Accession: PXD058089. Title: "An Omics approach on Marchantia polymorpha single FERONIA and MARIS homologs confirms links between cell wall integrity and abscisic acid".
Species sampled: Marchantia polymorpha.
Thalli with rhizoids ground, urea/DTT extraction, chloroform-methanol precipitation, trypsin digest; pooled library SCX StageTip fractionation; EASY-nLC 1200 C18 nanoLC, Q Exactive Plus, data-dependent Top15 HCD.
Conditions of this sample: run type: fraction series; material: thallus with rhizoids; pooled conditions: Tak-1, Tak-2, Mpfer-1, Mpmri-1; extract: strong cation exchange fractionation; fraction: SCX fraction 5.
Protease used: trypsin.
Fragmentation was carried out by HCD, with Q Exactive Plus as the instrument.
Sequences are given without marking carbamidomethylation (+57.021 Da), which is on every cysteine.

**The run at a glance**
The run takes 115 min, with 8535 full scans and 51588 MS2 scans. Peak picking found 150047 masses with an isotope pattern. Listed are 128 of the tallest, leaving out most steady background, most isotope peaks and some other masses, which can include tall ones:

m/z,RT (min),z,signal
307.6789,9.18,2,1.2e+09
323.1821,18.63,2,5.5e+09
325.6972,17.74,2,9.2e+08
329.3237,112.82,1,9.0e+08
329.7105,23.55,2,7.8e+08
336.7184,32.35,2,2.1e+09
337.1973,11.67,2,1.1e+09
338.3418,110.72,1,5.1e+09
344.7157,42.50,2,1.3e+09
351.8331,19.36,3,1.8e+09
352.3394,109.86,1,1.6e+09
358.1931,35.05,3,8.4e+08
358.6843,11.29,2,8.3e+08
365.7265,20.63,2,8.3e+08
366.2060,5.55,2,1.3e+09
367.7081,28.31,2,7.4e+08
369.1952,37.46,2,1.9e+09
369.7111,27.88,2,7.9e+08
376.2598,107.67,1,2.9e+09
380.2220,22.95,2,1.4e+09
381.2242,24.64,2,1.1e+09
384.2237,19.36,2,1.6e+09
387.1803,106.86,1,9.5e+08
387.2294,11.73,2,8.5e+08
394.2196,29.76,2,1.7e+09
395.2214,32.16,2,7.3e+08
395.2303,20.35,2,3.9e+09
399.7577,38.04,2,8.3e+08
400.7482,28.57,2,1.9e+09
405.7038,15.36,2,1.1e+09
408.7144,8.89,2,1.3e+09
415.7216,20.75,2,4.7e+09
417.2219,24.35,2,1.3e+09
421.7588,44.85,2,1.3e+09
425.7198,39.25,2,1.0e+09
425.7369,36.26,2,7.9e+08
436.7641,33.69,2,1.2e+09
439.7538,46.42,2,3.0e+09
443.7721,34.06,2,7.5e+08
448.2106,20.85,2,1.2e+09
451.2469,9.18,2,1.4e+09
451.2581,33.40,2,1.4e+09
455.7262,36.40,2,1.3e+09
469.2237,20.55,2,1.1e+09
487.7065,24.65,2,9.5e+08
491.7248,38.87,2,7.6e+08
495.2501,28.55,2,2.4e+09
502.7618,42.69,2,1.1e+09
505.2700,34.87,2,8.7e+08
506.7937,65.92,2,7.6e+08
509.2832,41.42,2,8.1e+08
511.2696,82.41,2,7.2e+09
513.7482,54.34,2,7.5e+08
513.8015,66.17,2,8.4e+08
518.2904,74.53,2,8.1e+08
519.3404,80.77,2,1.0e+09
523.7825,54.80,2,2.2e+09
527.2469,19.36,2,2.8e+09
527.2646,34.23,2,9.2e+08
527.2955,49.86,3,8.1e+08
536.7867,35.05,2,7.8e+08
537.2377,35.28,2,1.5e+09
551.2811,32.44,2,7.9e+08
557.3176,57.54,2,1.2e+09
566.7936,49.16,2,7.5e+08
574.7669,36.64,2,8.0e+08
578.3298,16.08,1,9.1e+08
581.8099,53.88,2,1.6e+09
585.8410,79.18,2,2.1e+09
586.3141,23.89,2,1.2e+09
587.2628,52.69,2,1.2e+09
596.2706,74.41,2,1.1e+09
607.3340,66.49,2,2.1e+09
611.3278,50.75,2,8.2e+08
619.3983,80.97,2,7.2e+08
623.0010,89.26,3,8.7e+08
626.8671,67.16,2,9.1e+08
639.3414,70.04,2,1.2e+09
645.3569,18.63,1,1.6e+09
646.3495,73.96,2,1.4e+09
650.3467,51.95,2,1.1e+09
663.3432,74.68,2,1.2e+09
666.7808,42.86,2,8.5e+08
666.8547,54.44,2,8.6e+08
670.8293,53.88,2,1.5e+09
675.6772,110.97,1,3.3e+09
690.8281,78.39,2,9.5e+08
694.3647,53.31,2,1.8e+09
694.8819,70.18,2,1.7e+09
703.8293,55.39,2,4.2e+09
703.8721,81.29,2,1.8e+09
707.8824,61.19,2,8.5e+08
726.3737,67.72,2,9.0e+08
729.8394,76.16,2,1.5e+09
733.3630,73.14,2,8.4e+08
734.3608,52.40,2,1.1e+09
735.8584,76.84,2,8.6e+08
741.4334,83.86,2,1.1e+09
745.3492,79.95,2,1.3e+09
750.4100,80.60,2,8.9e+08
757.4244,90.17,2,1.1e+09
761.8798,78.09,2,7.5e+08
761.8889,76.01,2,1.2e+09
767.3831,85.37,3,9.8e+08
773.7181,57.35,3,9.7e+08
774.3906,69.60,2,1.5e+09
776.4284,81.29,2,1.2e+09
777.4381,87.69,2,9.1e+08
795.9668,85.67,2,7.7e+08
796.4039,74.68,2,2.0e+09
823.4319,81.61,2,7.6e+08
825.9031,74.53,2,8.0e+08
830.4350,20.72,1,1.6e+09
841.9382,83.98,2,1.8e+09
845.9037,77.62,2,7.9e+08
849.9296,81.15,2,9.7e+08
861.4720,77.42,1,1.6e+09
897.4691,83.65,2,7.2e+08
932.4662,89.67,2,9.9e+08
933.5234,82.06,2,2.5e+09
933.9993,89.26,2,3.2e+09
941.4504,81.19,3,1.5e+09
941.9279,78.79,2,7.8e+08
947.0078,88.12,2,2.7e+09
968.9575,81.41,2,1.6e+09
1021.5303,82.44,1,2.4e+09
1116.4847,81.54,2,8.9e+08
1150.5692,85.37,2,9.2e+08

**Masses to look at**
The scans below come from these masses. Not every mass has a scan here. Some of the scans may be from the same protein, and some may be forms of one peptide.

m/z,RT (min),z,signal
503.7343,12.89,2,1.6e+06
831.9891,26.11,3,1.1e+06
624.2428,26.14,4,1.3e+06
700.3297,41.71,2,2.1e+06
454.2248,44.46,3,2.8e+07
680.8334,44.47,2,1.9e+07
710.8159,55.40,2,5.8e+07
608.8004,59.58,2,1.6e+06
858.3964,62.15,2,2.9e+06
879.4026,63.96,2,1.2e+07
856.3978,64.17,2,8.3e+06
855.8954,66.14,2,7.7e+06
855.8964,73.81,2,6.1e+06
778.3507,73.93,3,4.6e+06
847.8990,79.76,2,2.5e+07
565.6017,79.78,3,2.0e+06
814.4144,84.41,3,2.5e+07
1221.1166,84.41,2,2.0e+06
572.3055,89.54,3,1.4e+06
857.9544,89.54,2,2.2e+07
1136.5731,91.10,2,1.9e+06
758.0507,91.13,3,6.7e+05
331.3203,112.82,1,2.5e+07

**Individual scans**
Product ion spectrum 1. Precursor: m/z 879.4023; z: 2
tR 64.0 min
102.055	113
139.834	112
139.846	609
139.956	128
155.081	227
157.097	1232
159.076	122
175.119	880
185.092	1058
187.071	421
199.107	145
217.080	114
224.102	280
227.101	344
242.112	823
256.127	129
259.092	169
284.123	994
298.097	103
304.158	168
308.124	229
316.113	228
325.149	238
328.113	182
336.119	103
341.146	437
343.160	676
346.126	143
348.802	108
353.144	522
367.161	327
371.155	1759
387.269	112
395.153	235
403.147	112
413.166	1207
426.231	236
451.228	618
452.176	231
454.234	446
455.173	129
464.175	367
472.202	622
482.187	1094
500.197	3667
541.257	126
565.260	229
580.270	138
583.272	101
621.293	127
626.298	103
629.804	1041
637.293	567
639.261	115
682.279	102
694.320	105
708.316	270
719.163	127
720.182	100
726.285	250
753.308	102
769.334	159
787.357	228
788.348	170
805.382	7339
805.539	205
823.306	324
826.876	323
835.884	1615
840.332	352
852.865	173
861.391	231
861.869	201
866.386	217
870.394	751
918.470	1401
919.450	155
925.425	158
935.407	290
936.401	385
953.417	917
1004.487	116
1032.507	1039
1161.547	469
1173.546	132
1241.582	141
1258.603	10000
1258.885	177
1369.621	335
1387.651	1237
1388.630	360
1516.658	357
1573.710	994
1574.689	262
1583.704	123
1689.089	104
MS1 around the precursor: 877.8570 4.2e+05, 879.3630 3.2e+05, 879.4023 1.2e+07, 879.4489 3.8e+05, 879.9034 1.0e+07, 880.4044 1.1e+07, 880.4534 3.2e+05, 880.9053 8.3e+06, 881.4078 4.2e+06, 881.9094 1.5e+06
Peptide call: SPGEEPENLPAGEFER (secure)
Peak labels:
102.055 → imm. E
155.081 → int(PG)
157.097 → a2
159.076 → int(GE-CO)
175.119 → y1
185.092 → b2
187.071 → int(GE)
199.107 → int(EP-CO)
224.102 → b3-H2O
227.101 → int(EP)
242.112 → b3
259.092 → int(EE)
284.123 → int(PGE)
304.158 → y2
316.113 → int(GEE)
341.146 → int(PEN)
343.160 → a4
353.144 → b4-H2O
371.155 → b4
413.166 → int(PGEE)
451.228 → y3
472.202 → a5
482.187 → b5-H2O
500.197 → b5
580.270 → y4
621.293 → y11-NH3^2
629.804 → y11^2
637.293 → y5
639.261 → int(PGEEPE)
694.320 → y12^2
726.285 → b7
787.357 → y14^2
788.348 → y7-NH3
805.382 → y7
823.306 → b8-NH3
826.876 → y15-H2O^2
835.884 → y15^2
840.332 → b8
870.394 → precursor-H2O^2
918.470 → y8
925.425 → a9
935.407 → b9-H2O
953.417 → b9
1032.507 → y9
1161.547 → y10
1241.582 → y11-NH3
1258.603 → y11
1387.651 → y12
1573.710 → y14

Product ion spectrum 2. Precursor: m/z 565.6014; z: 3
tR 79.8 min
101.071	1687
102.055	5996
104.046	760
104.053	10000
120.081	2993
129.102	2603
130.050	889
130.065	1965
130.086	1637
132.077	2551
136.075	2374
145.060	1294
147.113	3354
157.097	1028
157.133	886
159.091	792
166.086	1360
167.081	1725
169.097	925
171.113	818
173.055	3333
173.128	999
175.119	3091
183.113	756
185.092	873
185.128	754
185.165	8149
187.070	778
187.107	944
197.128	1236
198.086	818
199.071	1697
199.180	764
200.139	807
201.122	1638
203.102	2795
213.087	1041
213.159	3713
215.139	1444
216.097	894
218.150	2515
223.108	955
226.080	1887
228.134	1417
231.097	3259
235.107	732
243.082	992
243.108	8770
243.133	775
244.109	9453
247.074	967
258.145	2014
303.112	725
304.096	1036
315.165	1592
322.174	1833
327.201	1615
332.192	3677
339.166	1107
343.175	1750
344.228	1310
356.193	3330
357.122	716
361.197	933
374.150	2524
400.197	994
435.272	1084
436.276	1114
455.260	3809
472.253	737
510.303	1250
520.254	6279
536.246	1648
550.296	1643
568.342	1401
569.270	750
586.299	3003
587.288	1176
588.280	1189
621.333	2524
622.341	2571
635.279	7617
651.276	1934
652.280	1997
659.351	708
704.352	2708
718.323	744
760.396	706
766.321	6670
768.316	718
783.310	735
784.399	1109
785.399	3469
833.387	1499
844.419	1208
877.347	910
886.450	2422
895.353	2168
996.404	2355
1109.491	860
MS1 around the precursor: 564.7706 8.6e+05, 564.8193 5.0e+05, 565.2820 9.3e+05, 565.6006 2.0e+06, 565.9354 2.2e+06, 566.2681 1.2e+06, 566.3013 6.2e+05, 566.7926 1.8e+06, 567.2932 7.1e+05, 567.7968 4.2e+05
Peptide call: VLNQMLTEMDGMNAK (uncertain); else VLNQMITEMDGMNAK (uncertain)
Leucine and isoleucine cannot be told apart here.
Peak labels (top candidate):
101.071 → imm. Q
102.055 → imm. E
104.053 → imm. M
129.102 → y1-H2O
130.086 → y1-NH3
147.113 → y1
185.165 → a2
200.139 → y2-H2O
201.122 → y2-NH3
213.159 → b2
218.150 → y2
303.112 → int(GMN)
304.096 → int(MDG)
315.165 → y3-NH3
327.201 → b3
332.192 → y3
356.193 → int(LNQ)
374.150 → int(NQM)
455.260 → b4
520.254 → y5
569.270 → b5-NH3
586.299 → b5
635.279 → y6
766.321 → y7
877.347 → y8-H2O
895.353 → y8
996.404 → y9
1109.491 → y10

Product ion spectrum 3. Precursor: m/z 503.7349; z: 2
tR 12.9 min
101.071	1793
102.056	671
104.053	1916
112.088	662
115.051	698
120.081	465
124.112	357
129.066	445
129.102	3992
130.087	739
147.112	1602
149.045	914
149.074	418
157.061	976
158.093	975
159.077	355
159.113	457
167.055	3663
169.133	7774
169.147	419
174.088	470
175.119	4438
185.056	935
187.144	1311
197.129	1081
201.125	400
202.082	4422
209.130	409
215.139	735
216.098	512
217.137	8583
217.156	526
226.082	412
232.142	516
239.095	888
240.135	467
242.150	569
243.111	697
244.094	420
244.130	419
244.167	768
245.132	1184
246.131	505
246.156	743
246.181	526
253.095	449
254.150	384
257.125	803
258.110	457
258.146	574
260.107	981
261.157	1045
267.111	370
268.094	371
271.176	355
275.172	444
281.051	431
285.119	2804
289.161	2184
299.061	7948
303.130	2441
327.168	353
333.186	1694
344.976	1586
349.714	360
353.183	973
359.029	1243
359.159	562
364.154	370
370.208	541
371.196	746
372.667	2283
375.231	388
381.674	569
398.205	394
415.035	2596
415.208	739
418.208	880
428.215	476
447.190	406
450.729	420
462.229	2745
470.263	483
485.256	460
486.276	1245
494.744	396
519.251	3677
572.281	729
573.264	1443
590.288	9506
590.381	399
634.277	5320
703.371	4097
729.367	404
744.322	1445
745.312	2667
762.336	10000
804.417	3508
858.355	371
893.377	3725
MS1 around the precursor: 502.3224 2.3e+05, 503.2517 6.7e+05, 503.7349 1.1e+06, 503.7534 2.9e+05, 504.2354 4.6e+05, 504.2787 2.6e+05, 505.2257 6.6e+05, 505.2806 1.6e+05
Peptide call: IMQDTENR (secure)
Peak labels:
101.071 → imm. Q
102.056 → imm. E
104.053 → imm. M
112.088 → imm. R-NH3
158.093 → y1-NH3
175.119 → y1
217.137 → a2
245.132 → b2
289.161 → y2
372.667 → y6-H2O^2
381.674 → y6^2
418.208 → y3
447.190 → y7^2
519.251 → y4
634.277 → y5
744.322 → y6-H2O
745.312 → y6-NH3
762.336 → y6
893.377 → y7
Probable second peptide in the scan: SNTIQESAR (2+), giving b2 202.082, y2 246.156, b3 303.130, y3 333.186, y4 462.229, y5 590.288, y6 703.371, y7 804.417

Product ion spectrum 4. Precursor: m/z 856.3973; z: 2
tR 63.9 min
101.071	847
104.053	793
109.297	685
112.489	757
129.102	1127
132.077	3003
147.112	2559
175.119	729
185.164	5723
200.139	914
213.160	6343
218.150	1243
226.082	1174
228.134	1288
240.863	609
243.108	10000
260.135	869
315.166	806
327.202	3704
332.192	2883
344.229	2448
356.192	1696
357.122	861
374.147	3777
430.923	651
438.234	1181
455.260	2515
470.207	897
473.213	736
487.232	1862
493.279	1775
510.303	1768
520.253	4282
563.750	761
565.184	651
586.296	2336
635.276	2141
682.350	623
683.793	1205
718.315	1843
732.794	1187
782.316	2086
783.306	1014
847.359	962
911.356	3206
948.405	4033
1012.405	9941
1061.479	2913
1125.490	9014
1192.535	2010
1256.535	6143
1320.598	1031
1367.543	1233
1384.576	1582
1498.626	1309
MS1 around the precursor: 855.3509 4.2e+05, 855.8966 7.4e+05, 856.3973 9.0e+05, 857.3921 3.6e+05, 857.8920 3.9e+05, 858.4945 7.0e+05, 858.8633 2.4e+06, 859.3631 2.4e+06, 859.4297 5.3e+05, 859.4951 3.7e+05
Peptide call: VLNQMLTEM[Oxidation]DGMNAK as its M+1 isotope (uncertain); else VLNQMITEM[Oxidation]DGMNAK as its M+1 isotope (uncertain)
Leucine and isoleucine cannot be told apart here.
Peak labels (top candidate):
101.071 → imm. Q
104.053 → imm. M
129.102 → y1-H2O
147.112 → y1
185.164 → a2
200.139 → y2-H2O
213.160 → b2
218.150 → y2
228.134 → int(LN)
243.108 → int(NQ)
315.166 → y3-NH3
327.202 → b3
332.192 → y3
356.192 → int(LNQ)
374.147 → int(NQM)
438.234 → b4-NH3
455.260 → b4
487.232 → int(LNQM)
520.253 → y5
586.296 → b5
635.276 → y6
682.350 → b6-NH3
683.793 → y12-H2O^2
718.315 → y7-CH4SO
782.316 → y7
847.359 → y8-CH4SO
911.356 → y8
948.405 → y9-CH4SO
1012.405 → y9
1125.490 → y10
1192.535 → y11-CH4SO
1256.535 → y11
1384.576 → y12
1498.626 → y13

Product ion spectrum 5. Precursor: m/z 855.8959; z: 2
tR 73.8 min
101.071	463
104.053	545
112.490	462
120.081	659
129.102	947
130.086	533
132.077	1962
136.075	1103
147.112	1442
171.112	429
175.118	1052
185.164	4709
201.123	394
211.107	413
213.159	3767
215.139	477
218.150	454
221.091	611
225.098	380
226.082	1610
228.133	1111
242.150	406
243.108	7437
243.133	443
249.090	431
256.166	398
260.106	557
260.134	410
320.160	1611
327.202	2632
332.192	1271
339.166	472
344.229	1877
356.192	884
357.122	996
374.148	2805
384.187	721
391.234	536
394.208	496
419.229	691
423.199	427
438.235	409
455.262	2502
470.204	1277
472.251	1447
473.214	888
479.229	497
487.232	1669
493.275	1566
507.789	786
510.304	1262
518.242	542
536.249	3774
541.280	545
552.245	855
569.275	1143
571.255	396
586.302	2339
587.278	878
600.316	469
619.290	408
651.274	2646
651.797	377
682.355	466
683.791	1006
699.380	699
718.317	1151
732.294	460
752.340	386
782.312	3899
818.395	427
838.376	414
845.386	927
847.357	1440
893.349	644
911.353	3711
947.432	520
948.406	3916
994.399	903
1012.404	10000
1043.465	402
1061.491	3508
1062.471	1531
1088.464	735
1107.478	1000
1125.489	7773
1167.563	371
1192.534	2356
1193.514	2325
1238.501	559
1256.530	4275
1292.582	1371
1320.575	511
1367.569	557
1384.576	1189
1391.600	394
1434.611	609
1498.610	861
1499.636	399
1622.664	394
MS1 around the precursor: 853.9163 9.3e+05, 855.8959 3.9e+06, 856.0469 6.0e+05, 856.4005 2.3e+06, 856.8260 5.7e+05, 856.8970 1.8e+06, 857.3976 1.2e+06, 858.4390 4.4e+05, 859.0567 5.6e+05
Peptide call: VLNQMLTEMDGM[Oxidation]NAK (uncertain); else VLNQMITEMDGM[Oxidation]NAK (uncertain)
Leucine and isoleucine cannot be told apart here.
Peak labels (top candidate):
101.071 → imm. Q
104.053 → imm. M
129.102 → y1-H2O
130.086 → y1-NH3
147.112 → y1
185.164 → a2
201.123 → y2-NH3
213.159 → b2
215.139 → int(LT)
218.150 → y2
228.133 → int(LN)
243.108 → int(NQ)
260.106 → int(QM)
327.202 → b3
332.192 → y3
356.192 → int(LNQ)
374.148 → int(NQM)
438.235 → b4-NH3
455.262 → b4
472.251 → y5-CH4SO
479.229 → y4
487.232 → int(LNQM)
536.249 → y5
569.275 → b5-NH3
586.302 → b5
587.278 → y6-CH4SO
651.274 → y6
682.355 → b6-NH3
683.791 → y12-H2O^2
699.380 → b6
718.317 → y7-CH4SO
782.312 → y7
847.357 → y8-CH4SO
893.349 → y8-H2O
911.353 → y8
948.406 → y9-CH4SO
994.399 → y9-H2O
1012.404 → y9
1061.491 → y10-CH4SO
1107.478 → y10-H2O
1125.489 → y10
1192.534 → y11-CH4SO
1238.501 → y11-H2O
1256.530 → y11
1367.569 → y12-NH3
1384.576 → y12
1498.610 → y13

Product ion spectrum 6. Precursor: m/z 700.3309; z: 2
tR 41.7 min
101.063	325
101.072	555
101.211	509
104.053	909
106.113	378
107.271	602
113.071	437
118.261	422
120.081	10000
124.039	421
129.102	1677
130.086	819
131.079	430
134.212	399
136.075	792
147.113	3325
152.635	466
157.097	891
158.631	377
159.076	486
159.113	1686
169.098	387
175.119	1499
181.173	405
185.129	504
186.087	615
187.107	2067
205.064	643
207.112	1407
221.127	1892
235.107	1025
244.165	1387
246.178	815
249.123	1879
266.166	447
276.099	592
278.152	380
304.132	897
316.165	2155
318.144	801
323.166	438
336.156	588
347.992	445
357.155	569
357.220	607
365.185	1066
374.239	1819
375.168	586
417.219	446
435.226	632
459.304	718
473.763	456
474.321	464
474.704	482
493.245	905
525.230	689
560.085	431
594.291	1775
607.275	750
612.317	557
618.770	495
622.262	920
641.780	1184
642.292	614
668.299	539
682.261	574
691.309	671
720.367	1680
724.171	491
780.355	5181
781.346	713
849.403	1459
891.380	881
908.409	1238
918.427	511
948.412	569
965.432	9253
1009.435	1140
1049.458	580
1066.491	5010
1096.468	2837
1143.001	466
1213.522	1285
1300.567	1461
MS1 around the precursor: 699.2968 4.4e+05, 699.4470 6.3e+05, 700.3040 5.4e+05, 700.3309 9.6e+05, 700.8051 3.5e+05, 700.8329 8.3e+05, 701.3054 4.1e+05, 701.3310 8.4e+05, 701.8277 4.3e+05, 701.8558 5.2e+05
Peptide call: VSFTGQGETQSMK (secure)
Peak labels:
101.072 → imm. Q
104.053 → imm. M
120.081 → imm. F
129.102 → y1-H2O
130.086 → y1-NH3
147.113 → y1
159.076 → int(TG)
159.113 → a2
169.098 → b2-H2O
186.087 → int(GQ)
187.107 → b2
207.112 → int(SF-CO)
221.127 → int(FT-CO)
235.107 → int(SF)
249.123 → int(FT)
278.152 → y2
316.165 → b3-H2O
318.144 → int(SFT-H2O)
336.156 → int(SFT)
365.185 → y3
417.219 → b4-H2O
435.226 → b4
474.704 → y9-NH3^2
493.245 → y4
525.230 → y10-NH3^2
594.291 → y5
607.275 → y11^2
641.780 → y12-H2O^2
780.355 → y7
891.380 → y8-NH3
908.409 → y8
948.412 → y9-NH3
965.432 → y9
1049.458 → y10-NH3
1066.491 → y10
1300.567 → y12
Probable second peptide in the scan: VGM[Oxidation]SCESCVGAVK (2+), giving b2 157.097, b3 304.132, y4 374.239, y7 720.367, y9 1009.435, y10 1096.468

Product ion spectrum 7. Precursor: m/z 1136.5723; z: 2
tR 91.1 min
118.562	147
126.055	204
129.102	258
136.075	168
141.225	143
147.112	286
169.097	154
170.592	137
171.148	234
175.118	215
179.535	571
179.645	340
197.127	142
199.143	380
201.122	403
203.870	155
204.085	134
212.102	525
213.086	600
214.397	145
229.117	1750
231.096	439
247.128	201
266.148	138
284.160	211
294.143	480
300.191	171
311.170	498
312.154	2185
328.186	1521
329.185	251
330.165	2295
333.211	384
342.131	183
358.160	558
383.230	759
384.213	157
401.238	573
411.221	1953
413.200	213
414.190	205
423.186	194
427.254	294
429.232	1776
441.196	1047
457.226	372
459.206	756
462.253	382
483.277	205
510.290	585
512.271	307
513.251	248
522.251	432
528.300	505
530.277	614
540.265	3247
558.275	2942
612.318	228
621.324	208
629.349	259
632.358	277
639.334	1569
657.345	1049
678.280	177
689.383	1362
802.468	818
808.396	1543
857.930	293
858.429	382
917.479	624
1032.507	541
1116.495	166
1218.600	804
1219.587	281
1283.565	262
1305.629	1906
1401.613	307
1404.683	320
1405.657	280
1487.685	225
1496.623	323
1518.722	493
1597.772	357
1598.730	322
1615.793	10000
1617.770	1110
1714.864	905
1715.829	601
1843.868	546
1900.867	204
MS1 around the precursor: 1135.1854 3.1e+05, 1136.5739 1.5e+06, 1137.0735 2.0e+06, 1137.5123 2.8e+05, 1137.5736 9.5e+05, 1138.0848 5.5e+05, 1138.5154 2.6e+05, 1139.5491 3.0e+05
Peptide call: ETVVEVPNVSWDDIGGLESVK (secure)
Peak labels:
129.102 → y1-H2O
147.112 → y1
171.148 → int(VV-CO)
197.127 → int(VP)
199.143 → int(VV)
201.122 → int(TV)
212.102 → int(PN)
213.086 → b2-H2O
229.117 → int(VE)
231.096 → b2
300.191 → int(TVV)
311.170 → int(VPN)
312.154 → b3-H2O
328.186 → int(VVE)
330.165 → b3
333.211 → y3
401.238 → a4
411.221 → b4-H2O
427.254 → int(VVEV)
429.232 → b4
462.253 → y4
530.277 → a5
540.265 → b5-H2O
558.275 → b5
629.349 → a6
632.358 → y6
639.334 → b6-H2O
657.345 → b6
689.383 → y7
802.468 → y8
808.396 → y15^2
857.930 → y16^2
858.429 → y16^2 13C
917.479 → y9
1032.507 → y10
1218.600 → y11
1305.629 → y12
1404.683 → y13
1518.722 → y14
1597.772 → y15-H2O
1598.730 → y15-NH3
1615.793 → y15
1714.864 → y16
1843.868 → y17

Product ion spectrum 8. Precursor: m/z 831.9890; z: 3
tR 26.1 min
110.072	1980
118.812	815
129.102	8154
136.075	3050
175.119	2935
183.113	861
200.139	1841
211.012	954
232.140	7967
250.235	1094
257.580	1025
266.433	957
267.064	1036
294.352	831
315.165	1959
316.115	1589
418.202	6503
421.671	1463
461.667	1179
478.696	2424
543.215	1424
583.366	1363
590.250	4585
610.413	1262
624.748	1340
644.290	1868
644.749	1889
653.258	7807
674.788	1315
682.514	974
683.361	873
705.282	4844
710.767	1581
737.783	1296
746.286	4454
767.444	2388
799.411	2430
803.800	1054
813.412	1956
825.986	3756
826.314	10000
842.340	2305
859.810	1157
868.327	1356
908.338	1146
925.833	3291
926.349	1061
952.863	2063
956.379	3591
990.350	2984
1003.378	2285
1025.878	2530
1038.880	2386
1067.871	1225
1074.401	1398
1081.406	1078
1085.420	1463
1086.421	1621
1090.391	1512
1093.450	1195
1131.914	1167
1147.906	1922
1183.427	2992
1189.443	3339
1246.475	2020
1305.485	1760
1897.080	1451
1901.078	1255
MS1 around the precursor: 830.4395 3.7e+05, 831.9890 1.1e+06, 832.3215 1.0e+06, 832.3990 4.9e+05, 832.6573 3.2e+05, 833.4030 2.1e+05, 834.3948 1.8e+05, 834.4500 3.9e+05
Peptide call: KADEAEDEDADGYENHDGDGEGR (secure)
Peak labels:
110.072 → imm. H
136.075 → imm. Y
175.119 → y1
183.113 → b2-NH3
200.139 → b2
232.140 → y2
315.165 → b3
316.115 → int(ADE)
418.202 → y4
421.671 → y8^2
478.696 → y9^2
543.215 → y10^2
590.250 → y6
624.748 → y11^2
644.290 → b6
644.749 → y12-NH3^2
653.258 → y12^2
705.282 → y7
710.767 → y13^2
737.783 → y14-NH3^2
746.286 → y14^2
803.800 → y15^2
825.986 → precursor-H2O^3
826.314 → precursor-NH3^3
842.340 → y8
859.810 → y16-NH3^2
868.327 → y16^2
925.833 → y17^2
952.863 → b17^2
956.379 → y9
990.350 → y18^2
1003.378 → b9
1025.878 → y19^2
1038.880 → b19^2
1074.401 → b10
1081.406 → y20-H2O^2
1085.420 → y10
1086.421 → y10 13C
1090.391 → y20^2
1131.914 → b21^2
1147.906 → y21^2
1183.427 → y22^2
1189.443 → b11
1246.475 → b12
1305.485 → y12

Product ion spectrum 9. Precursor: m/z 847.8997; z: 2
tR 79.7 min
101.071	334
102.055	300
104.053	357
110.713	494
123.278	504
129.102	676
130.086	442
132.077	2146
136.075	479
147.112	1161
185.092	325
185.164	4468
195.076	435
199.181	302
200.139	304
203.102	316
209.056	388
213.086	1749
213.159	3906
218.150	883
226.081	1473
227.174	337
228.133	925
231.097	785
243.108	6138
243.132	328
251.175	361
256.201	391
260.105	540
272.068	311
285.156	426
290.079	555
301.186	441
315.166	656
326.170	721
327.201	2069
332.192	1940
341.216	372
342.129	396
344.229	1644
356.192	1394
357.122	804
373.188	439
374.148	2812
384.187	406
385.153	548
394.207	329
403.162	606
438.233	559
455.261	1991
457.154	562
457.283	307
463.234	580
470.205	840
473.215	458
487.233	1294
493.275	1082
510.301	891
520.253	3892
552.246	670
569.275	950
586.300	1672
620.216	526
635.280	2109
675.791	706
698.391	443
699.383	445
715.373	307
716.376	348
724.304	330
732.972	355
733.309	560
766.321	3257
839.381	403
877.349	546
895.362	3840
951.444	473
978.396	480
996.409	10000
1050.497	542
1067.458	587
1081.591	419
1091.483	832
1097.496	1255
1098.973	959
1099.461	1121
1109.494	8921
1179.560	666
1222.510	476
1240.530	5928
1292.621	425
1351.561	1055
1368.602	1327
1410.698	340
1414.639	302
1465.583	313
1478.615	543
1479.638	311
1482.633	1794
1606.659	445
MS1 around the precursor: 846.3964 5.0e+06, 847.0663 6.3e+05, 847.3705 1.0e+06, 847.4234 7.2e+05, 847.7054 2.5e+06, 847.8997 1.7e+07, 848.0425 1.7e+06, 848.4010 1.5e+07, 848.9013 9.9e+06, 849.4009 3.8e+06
Peptide call: VLNQMLTEMDGMNAK (uncertain); else VLNQMITEMDGMNAK (uncertain)
Leucine and isoleucine cannot be told apart here.
Peak labels (top candidate):
101.071 → imm. Q
102.055 → imm. E
104.053 → imm. M
129.102 → y1-H2O
130.086 → y1-NH3
147.112 → y1
185.164 → a2
200.139 → y2-H2O
203.102 → int(TE-CO)
213.086 → int(TE-H2O)
213.159 → b2
218.150 → y2
228.133 → int(LN)
231.097 → int(TE)
243.108 → int(NQ)
260.105 → int(QM)
315.166 → y3-NH3
327.201 → b3
332.192 → y3
356.192 → int(LNQ)
373.188 → int(QML)
374.148 → int(NQM)
438.233 → b4-NH3
455.261 → b4
463.234 → y4
487.233 → int(LNQM)
520.253 → y5
569.275 → b5-NH3
586.300 → b5
635.280 → y6
675.791 → y12-H2O^2
699.383 → b6
733.309 → y13-NH3^2
766.321 → y7
839.381 → precursor-NH3^2
877.349 → y8-H2O
895.362 → y8
978.396 → y9-H2O
996.409 → y9
1091.483 → y10-H2O
1109.494 → y10
1240.530 → y11
1351.561 → y12-NH3
1368.602 → y12
1482.633 → y13

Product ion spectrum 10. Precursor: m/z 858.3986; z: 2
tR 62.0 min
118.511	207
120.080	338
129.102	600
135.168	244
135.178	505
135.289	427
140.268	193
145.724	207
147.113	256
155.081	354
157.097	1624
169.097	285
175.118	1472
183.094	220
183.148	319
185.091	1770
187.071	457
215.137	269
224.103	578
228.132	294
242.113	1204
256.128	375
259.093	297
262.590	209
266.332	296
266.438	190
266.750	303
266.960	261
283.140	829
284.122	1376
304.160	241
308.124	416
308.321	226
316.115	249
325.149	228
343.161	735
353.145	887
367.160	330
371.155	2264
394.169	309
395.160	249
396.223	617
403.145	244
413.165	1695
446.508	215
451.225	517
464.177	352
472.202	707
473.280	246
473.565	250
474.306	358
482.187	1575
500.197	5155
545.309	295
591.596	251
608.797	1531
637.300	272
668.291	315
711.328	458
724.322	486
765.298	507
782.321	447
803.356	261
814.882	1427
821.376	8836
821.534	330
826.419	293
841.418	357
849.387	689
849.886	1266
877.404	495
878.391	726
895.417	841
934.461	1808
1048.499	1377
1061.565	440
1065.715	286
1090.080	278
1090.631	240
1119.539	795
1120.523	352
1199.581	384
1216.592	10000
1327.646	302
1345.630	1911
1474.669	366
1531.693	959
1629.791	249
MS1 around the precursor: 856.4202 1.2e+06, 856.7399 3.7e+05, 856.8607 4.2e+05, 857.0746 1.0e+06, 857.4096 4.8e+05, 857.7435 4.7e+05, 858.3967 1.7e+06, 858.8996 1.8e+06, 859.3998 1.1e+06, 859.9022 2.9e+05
Peptide call: SPGEEPANLPSGEFER (secure)
Peak labels:
120.080 → imm. F
155.081 → int(PG)
157.097 → a2
169.097 → int(PA)
175.118 → y1
185.091 → b2
187.071 → int(GE)
224.103 → b3-H2O
228.132 → int(NL)
242.113 → b3
259.093 → int(EE)
283.140 → int(PAN)
284.122 → int(PGE)
304.160 → y2
316.115 → int(GEE)
343.161 → a4
353.145 → b4-H2O
371.155 → b4
396.223 → int(PANL)
413.165 → int(PGEE)
451.225 → y3
472.202 → a5
482.187 → b5-H2O
500.197 → b5
608.797 → y11^2
637.300 → y5
668.291 → b7
724.322 → y6
765.298 → b8-NH3
782.321 → b8
803.356 → y7-H2O
814.882 → y15^2
821.376 → y7
849.387 → precursor-H2O^2
849.886 → precursor-NH3^2
877.404 → b9-H2O
878.391 → b9-NH3
895.417 → b9
934.461 → y8
1048.499 → y9
1119.539 → y10
1199.581 → y11-NH3
1216.592 → y11
1345.630 → y12
1474.669 → y13
1531.693 → y14

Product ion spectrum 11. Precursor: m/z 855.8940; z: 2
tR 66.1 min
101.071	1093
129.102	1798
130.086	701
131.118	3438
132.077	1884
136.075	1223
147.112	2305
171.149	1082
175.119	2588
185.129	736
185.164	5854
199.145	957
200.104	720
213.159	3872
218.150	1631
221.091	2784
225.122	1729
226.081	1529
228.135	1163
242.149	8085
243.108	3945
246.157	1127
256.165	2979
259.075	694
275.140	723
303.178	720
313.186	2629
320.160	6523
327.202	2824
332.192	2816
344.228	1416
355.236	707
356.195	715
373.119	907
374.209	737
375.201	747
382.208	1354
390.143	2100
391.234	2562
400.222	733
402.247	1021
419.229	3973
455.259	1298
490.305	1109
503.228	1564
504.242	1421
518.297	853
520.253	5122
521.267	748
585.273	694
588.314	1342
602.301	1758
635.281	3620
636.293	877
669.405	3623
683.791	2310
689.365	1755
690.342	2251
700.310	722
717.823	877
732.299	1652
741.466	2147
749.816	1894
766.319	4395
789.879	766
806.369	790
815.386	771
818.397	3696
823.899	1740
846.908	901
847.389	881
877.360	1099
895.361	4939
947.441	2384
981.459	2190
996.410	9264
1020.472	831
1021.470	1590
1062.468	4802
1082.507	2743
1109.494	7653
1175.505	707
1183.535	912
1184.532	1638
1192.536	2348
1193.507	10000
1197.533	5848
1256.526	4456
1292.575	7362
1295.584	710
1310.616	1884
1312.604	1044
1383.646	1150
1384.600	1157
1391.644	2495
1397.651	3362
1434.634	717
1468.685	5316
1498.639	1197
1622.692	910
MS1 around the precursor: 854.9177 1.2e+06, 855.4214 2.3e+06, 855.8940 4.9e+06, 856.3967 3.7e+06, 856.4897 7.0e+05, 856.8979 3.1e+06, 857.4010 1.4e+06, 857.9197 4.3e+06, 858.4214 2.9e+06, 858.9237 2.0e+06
Peptide call: VLNQM[Oxidation]LTEMDGMNAK (uncertain); else VLNQM[Oxidation]ITEMDGMNAK (uncertain)
Leucine and isoleucine cannot be told apart here.
Peak labels (top candidate):
101.071 → imm. Q
129.102 → y1-H2O
130.086 → y1-NH3
147.112 → y1
185.164 → a2
213.159 → b2
218.150 → y2
327.202 → b3
332.192 → y3
356.195 → int(LNQ)
390.143 → int(NQM[Oxidation])
455.259 → b4
503.228 → y5-NH3
520.253 → y5
585.273 → b5-NH3
602.301 → b5
635.281 → y6
683.791 → y12-H2O^2
717.823 → y13-CH4SO^2
749.816 → y13^2
766.319 → y7
823.899 → precursor-CH4SO^2
847.389 → precursor-NH3^2
877.360 → y8-H2O
895.361 → y8
996.410 → y9
1109.494 → y10
1192.536 → y11-CH4SO
1256.526 → y11
1384.600 → y12
1434.634 → y13-CH4SO
1498.639 → y13
Probable second peptide in the scan: LQASLDTYQSVEEAR (2+), giving y1 175.119, b2 242.149, y2 246.157, b3 313.186, y4 504.242, y6 690.342, y7 818.397, y8 981.459, y9 1082.507, y10 1197.533, y11 1310.616, y12 1397.651, y13 1468.685

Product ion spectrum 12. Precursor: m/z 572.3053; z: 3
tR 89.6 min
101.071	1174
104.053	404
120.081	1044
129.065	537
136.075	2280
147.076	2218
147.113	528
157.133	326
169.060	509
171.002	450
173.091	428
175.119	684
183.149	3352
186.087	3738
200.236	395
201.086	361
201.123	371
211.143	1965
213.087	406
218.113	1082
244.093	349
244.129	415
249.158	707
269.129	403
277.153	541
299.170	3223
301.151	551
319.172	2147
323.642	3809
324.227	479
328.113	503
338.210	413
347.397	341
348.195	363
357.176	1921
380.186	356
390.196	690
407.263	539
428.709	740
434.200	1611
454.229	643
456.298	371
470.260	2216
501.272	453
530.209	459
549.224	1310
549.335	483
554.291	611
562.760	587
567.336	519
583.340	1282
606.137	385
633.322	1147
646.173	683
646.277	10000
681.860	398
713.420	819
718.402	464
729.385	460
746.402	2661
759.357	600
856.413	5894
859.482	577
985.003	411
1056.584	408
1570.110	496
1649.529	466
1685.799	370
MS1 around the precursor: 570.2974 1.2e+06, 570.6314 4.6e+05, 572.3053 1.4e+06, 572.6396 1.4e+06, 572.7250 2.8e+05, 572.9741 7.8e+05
Peptide call: LDQLIYIPLPDDGSR (secure)
Peak labels:
101.071 → imm. Q
136.075 → imm. Y
175.119 → y1
183.149 → int(IP-CO)
201.123 → a2
211.143 → int(IP)
213.087 → int(PD)
244.093 → int(DQ)
249.158 → int(IY-CO)
277.153 → int(IY)
319.172 → y3
323.642 → y6^2
324.227 → int(IPL)
328.113 → int(PDD)
357.176 → b3
380.186 → y7^2
428.709 → y8^2
434.200 → y4
470.260 → b4
549.224 → y5
583.340 → b5
646.277 → y6
729.385 → b6-NH3
746.402 → b6
759.357 → y7
856.413 → y8
859.482 → b7

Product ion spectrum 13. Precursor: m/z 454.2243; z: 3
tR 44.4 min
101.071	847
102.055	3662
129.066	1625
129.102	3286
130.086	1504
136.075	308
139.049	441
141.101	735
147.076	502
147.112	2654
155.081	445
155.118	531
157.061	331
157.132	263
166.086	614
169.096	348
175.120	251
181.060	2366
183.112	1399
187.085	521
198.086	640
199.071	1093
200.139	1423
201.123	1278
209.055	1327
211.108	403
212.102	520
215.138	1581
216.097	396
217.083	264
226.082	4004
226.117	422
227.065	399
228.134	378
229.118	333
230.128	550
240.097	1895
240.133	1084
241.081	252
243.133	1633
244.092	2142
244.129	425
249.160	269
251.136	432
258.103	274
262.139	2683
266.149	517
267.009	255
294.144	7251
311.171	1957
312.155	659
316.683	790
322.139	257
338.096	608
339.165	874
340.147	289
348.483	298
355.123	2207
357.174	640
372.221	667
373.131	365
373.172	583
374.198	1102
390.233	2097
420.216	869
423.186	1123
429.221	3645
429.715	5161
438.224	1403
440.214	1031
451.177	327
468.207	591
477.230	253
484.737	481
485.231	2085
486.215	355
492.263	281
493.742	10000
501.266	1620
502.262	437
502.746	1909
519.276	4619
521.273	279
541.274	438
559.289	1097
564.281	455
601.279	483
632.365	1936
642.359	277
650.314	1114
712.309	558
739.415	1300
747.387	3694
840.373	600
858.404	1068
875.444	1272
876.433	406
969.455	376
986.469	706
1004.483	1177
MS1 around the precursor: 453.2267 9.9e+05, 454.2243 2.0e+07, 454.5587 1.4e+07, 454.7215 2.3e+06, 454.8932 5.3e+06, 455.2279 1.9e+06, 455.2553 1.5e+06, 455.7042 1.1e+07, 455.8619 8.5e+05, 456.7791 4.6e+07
Peptide call: ENIEQDIEKDK (secure)
Peak labels:
101.071 → imm. Q
102.055 → a1
129.102 → y1-H2O
130.086 → y1-NH3
147.112 → y1
200.139 → int(NI-CO)
201.123 → int(DI-CO)
215.138 → int(IE-CO)
216.097 → a2
226.082 → b2-H2O
227.065 → b2-NH3
228.134 → int(NI)
229.118 → int(DI)
243.133 → int(IE)
244.092 → b2
244.129 → y2-H2O
251.136 → y4-H2O^2
262.139 → y2
316.683 → y5^2
339.165 → b3-H2O
340.147 → b3-NH3
355.123 → int(EQD-H2O)
357.174 → b3
372.221 → y3-H2O
373.131 → int(EQD)
373.172 → int(EKD)
374.198 → y6^2
390.233 → y3
429.221 → y7-H2O^2
429.715 → y7-NH3^2
438.224 → y7^2
468.207 → b4-H2O
485.231 → int(NIEQ)
486.215 → b4
493.742 → y8-H2O^2
501.266 → y4-H2O
502.746 → y8^2
519.276 → y4
559.289 → y9^2
632.365 → y5
747.387 → y6
875.444 → y7
986.469 → y8-H2O
1004.483 → y8

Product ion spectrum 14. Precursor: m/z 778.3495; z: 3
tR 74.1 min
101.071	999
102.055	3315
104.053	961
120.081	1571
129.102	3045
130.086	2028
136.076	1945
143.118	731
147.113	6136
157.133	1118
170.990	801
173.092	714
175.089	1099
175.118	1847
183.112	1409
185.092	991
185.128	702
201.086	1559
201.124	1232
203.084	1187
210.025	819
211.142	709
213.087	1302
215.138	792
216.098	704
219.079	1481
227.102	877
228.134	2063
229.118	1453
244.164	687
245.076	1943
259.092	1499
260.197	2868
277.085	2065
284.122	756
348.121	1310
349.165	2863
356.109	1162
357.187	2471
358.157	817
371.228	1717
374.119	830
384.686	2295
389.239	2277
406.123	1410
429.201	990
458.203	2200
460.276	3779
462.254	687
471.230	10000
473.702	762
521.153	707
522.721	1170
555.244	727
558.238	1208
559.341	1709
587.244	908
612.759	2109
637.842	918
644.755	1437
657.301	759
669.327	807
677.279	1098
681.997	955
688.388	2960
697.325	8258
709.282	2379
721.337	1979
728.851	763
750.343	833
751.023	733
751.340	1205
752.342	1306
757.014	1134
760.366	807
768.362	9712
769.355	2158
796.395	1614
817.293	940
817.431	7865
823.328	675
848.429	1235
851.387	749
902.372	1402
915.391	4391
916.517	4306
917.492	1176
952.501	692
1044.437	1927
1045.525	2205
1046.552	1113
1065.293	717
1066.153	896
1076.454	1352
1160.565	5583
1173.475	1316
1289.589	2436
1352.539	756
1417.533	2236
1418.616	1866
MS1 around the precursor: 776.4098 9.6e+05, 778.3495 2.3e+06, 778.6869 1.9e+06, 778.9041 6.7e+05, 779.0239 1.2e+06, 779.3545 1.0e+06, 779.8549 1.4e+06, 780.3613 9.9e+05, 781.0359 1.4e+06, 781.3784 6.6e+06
Peptide call: RAENPEAM[Oxidation]EEDEVEEVAEIK (probable)
Peak labels:
102.055 → imm. E
104.053 → imm. M
129.102 → y1-H2O
130.086 → y1-NH3
147.113 → y1
173.092 → int(AE-CO)
201.086 → int(AE)
201.124 → int(EV-CO)
219.079 → int(AM[Oxidation])
227.102 → int(PE)
229.118 → int(EV)
245.076 → int(ED)
259.092 → int(EE)
260.197 → y2
277.085 → int(M[Oxidation]E)
348.121 → int(EAM[Oxidation])
349.165 → b6^2
356.109 → int(EED-H2O)
357.187 → b3
358.157 → int(EVE)
371.228 → y3-H2O
374.119 → int(EED)
384.686 → b7^2
389.239 → y3
458.203 → b8^2
460.276 → y4
471.230 → b4
521.153 → int(M[Oxidation]EED)
522.721 → b9^2
559.341 → y5
587.244 → b10^2
644.755 → b11^2
669.327 → a6
688.388 → y6
697.325 → b6
709.282 → b12^2
750.343 → b7-H2O
751.340 → b7-NH3
757.014 → precursor-CH4SO^3
768.362 → b7
817.431 → y7
823.328 → b14^2
915.391 → b8
1044.437 → b9
1045.525 → y9
1160.565 → y10
1173.475 → b10
1289.589 → y11
1417.533 → b12

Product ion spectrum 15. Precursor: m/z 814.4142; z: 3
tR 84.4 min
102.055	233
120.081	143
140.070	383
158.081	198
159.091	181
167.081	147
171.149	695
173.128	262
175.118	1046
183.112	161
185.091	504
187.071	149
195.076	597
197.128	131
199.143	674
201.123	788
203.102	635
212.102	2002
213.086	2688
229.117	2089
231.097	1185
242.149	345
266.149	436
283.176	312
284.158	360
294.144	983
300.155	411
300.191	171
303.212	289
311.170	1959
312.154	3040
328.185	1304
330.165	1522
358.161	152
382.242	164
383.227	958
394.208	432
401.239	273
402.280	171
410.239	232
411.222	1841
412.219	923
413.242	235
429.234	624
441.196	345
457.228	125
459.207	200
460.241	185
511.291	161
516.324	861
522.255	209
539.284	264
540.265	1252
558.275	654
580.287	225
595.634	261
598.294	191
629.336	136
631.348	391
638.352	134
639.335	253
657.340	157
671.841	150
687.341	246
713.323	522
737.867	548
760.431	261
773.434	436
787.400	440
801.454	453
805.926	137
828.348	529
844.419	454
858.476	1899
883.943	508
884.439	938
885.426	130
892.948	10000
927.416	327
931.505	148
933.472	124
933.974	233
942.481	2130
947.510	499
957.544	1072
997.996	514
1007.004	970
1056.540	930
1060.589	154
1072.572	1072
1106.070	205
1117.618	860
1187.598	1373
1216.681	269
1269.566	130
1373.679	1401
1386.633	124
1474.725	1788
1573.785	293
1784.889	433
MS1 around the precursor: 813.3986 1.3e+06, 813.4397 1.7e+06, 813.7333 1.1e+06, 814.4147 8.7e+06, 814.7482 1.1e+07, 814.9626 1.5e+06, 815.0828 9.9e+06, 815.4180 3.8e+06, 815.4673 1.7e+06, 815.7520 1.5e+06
Peptide call: ETVVEVPNVTWDDVGGLDNVKR (secure)
Peak labels:
102.055 → a1
159.091 → imm. W
171.149 → int(VV-CO)
173.128 → int(TV-CO)
175.118 → y1
183.112 → int(TV-H2O)
197.128 → int(VP)
199.143 → int(VV)
201.123 → int(TV)
203.102 → a2
212.102 → int(PN)
213.086 → b2-H2O
229.117 → int(VE)
231.097 → b2
300.191 → int(TVV)
303.212 → y2
311.170 → int(VPN)
312.154 → b3-H2O
328.185 → int(VVE)
330.165 → b3
401.239 → a4
402.280 → y3
410.239 → int(VPNV)
411.222 → b4-H2O
412.219 → int(PNVT)
429.234 → b4
516.324 → y4
540.265 → b5-H2O
558.275 → b5
598.294 → int(PNVTW)
631.348 → y5
639.335 → b6-H2O
657.340 → b6
687.341 → y12^2
713.323 → int(PNVTWD)
737.867 → y13^2
787.400 → y14^2
801.454 → y7
844.419 → y15^2
858.476 → y8
883.943 → y16-H2O^2
884.439 → y16-NH3^2
892.948 → y16^2
933.472 → y17-H2O^2
933.974 → y17-NH3^2
942.481 → y17^2
957.544 → y9
997.996 → y18-H2O^2
1007.004 → y18^2
1056.540 → y19^2
1072.572 → y10
1106.070 → y20^2
1187.598 → y11
1373.679 → y12
1474.725 → y13
1573.785 → y14
1784.889 → y16
Probable second peptide in the scan: EGLLVGISSGAATAAAIK (2+), giving b2 187.071, b3 300.155, y11 947.510, y13 1117.618, y14 1216.681

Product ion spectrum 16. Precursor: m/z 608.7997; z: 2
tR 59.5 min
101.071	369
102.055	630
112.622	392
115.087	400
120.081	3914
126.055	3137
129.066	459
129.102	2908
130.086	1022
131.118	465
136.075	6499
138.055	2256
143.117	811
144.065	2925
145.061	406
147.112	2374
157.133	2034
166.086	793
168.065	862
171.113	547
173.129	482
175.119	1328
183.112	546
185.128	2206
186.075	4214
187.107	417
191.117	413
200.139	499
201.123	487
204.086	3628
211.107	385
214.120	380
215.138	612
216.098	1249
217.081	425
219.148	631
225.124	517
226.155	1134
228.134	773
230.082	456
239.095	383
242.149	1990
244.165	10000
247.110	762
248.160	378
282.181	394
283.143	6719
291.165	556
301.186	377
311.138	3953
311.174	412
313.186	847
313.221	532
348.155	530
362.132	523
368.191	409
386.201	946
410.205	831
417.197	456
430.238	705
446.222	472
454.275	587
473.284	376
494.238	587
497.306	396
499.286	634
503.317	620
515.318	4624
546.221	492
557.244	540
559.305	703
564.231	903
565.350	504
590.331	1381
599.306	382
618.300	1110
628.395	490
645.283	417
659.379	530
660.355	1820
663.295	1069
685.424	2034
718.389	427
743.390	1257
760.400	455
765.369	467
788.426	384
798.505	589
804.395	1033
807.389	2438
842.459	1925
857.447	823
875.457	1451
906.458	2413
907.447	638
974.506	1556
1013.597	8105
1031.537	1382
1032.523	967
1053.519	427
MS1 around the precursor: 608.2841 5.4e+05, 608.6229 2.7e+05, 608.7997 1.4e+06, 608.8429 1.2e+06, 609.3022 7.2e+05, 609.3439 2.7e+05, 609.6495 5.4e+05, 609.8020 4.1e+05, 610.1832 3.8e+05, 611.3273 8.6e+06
Peptide call: YFVM[Oxidation]TLSDPK (secure)
Peak labels:
120.081 → imm. F
129.102 → y1-H2O
130.086 → y1-NH3
136.075 → imm. Y
147.112 → y1
226.155 → y2-H2O
244.165 → y2
283.143 → a2
311.138 → b2
348.155 → int(VM[Oxidation]T)
410.205 → b3
417.197 → int(TLSD)
446.222 → y4
557.244 → b4
559.305 → y5
660.355 → y6
743.390 → y7-CH4SO
807.389 → y7
842.459 → y8-CH4SO
906.458 → y8
1053.519 → y9

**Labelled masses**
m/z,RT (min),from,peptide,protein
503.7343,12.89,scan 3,IMQDTENR,Structural maintenance of chromosomes protein (A0A176VLV7)
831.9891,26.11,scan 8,KADEAEDEDADGYENHDGDGEGR,Structural maintenance of chromosomes protein (A0A176VLV7)
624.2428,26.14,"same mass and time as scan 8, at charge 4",KADEAEDEDADGYENHDGDGEGR,Structural maintenance of chromosomes protein (A0A176VLV7)
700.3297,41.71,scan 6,VSFTGQGETQSMK,Structural maintenance of chromosomes protein (A0A176VLV7)
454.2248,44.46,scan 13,ENIEQDIEKDK,a variant or close relative of Uncharacterized protein (A0A176WJS4)
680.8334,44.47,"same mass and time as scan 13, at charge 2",ENIEQDIEKDK,a variant or close relative of Uncharacterized protein (A0A176WJS4)
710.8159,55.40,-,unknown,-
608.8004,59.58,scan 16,YFVM[Oxidation]TLSDPK,Plastocyanin-like domain-containing protein (A0A2R6W1J5)
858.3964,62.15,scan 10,SPGEEPANLPSGEFER,a variant or close relative of Plastocyanin-like domain-containing protein (A0A2R6W1J5)
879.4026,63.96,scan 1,SPGEEPENLPAGEFER,Plastocyanin-like domain-containing protein (A0A2R6W1J5)
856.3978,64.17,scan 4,VLNQMLTEM[Oxidation]DGMNAK as its M+1 isotope (I or L uncertain),a variant or close relative of Uncharacterized protein (A0A176WJS4)
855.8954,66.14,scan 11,VLNQM[Oxidation]LTEMDGMNAK (I or L uncertain),a variant or close relative of Uncharacterized protein (A0A176WJS4)
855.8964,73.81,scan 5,VLNQMLTEMDGM[Oxidation]NAK (I or L uncertain),a variant or close relative of Uncharacterized protein (A0A176WJS4)
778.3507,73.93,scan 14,RAENPEAM[Oxidation]EEDEVEEVAEIK,a variant or close relative of Uncharacterized protein (A0A176WJS4)
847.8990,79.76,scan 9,VLNQMLTEMDGMNAK (I or L uncertain),a variant or close relative of Uncharacterized protein (A0A176WJS4)
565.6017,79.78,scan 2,VLNQMLTEMDGMNAK (I or L uncertain),a variant or close relative of Uncharacterized protein (A0A176WJS4)
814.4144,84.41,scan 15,ETVVEVPNVTWDDVGGLDNVKR,a variant or close relative of Uncharacterized protein (A0A176WJS4)
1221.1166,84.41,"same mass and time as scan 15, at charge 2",ETVVEVPNVTWDDVGGLDNVKR,a variant or close relative of Uncharacterized protein (A0A176WJS4)
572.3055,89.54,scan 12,LDQLIYIPLPDDGSR,a variant or close relative of Uncharacterized protein (A0A176WJS4)
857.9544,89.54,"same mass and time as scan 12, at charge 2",LDQLIYIPLPDDGSR,a variant or close relative of Uncharacterized protein (A0A176WJS4)
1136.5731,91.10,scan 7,ETVVEVPNVSWDDIGGLESVK,a variant or close relative of Uncharacterized protein (A0A176WJS4)
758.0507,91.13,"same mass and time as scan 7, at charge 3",ETVVEVPNVSWDDIGGLESVK,a variant or close relative of Uncharacterized protein (A0A176WJS4)
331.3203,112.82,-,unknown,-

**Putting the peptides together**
- Scans 1, 10 and 16: 3 peptides of Plastocyanin-like domain-containing protein (MARPO_0186s0019, A0A2R6W1J5) or of its close relatives.
- Scans 2, 4, 5, 7, 9, 11, 12, 13, 14 and 15: 6 peptides of Uncharacterized protein (AXG93_1200s1510, A0A176WJS4) or of its close relatives.
- Scans 3, 6 and 8: 3 peptides of Structural maintenance of chromosomes protein (AXG93_242s1310, A0A176VLV7). These scans cover residues 178-185, 1036-1058 and 1069-1081 of its 1189 residues.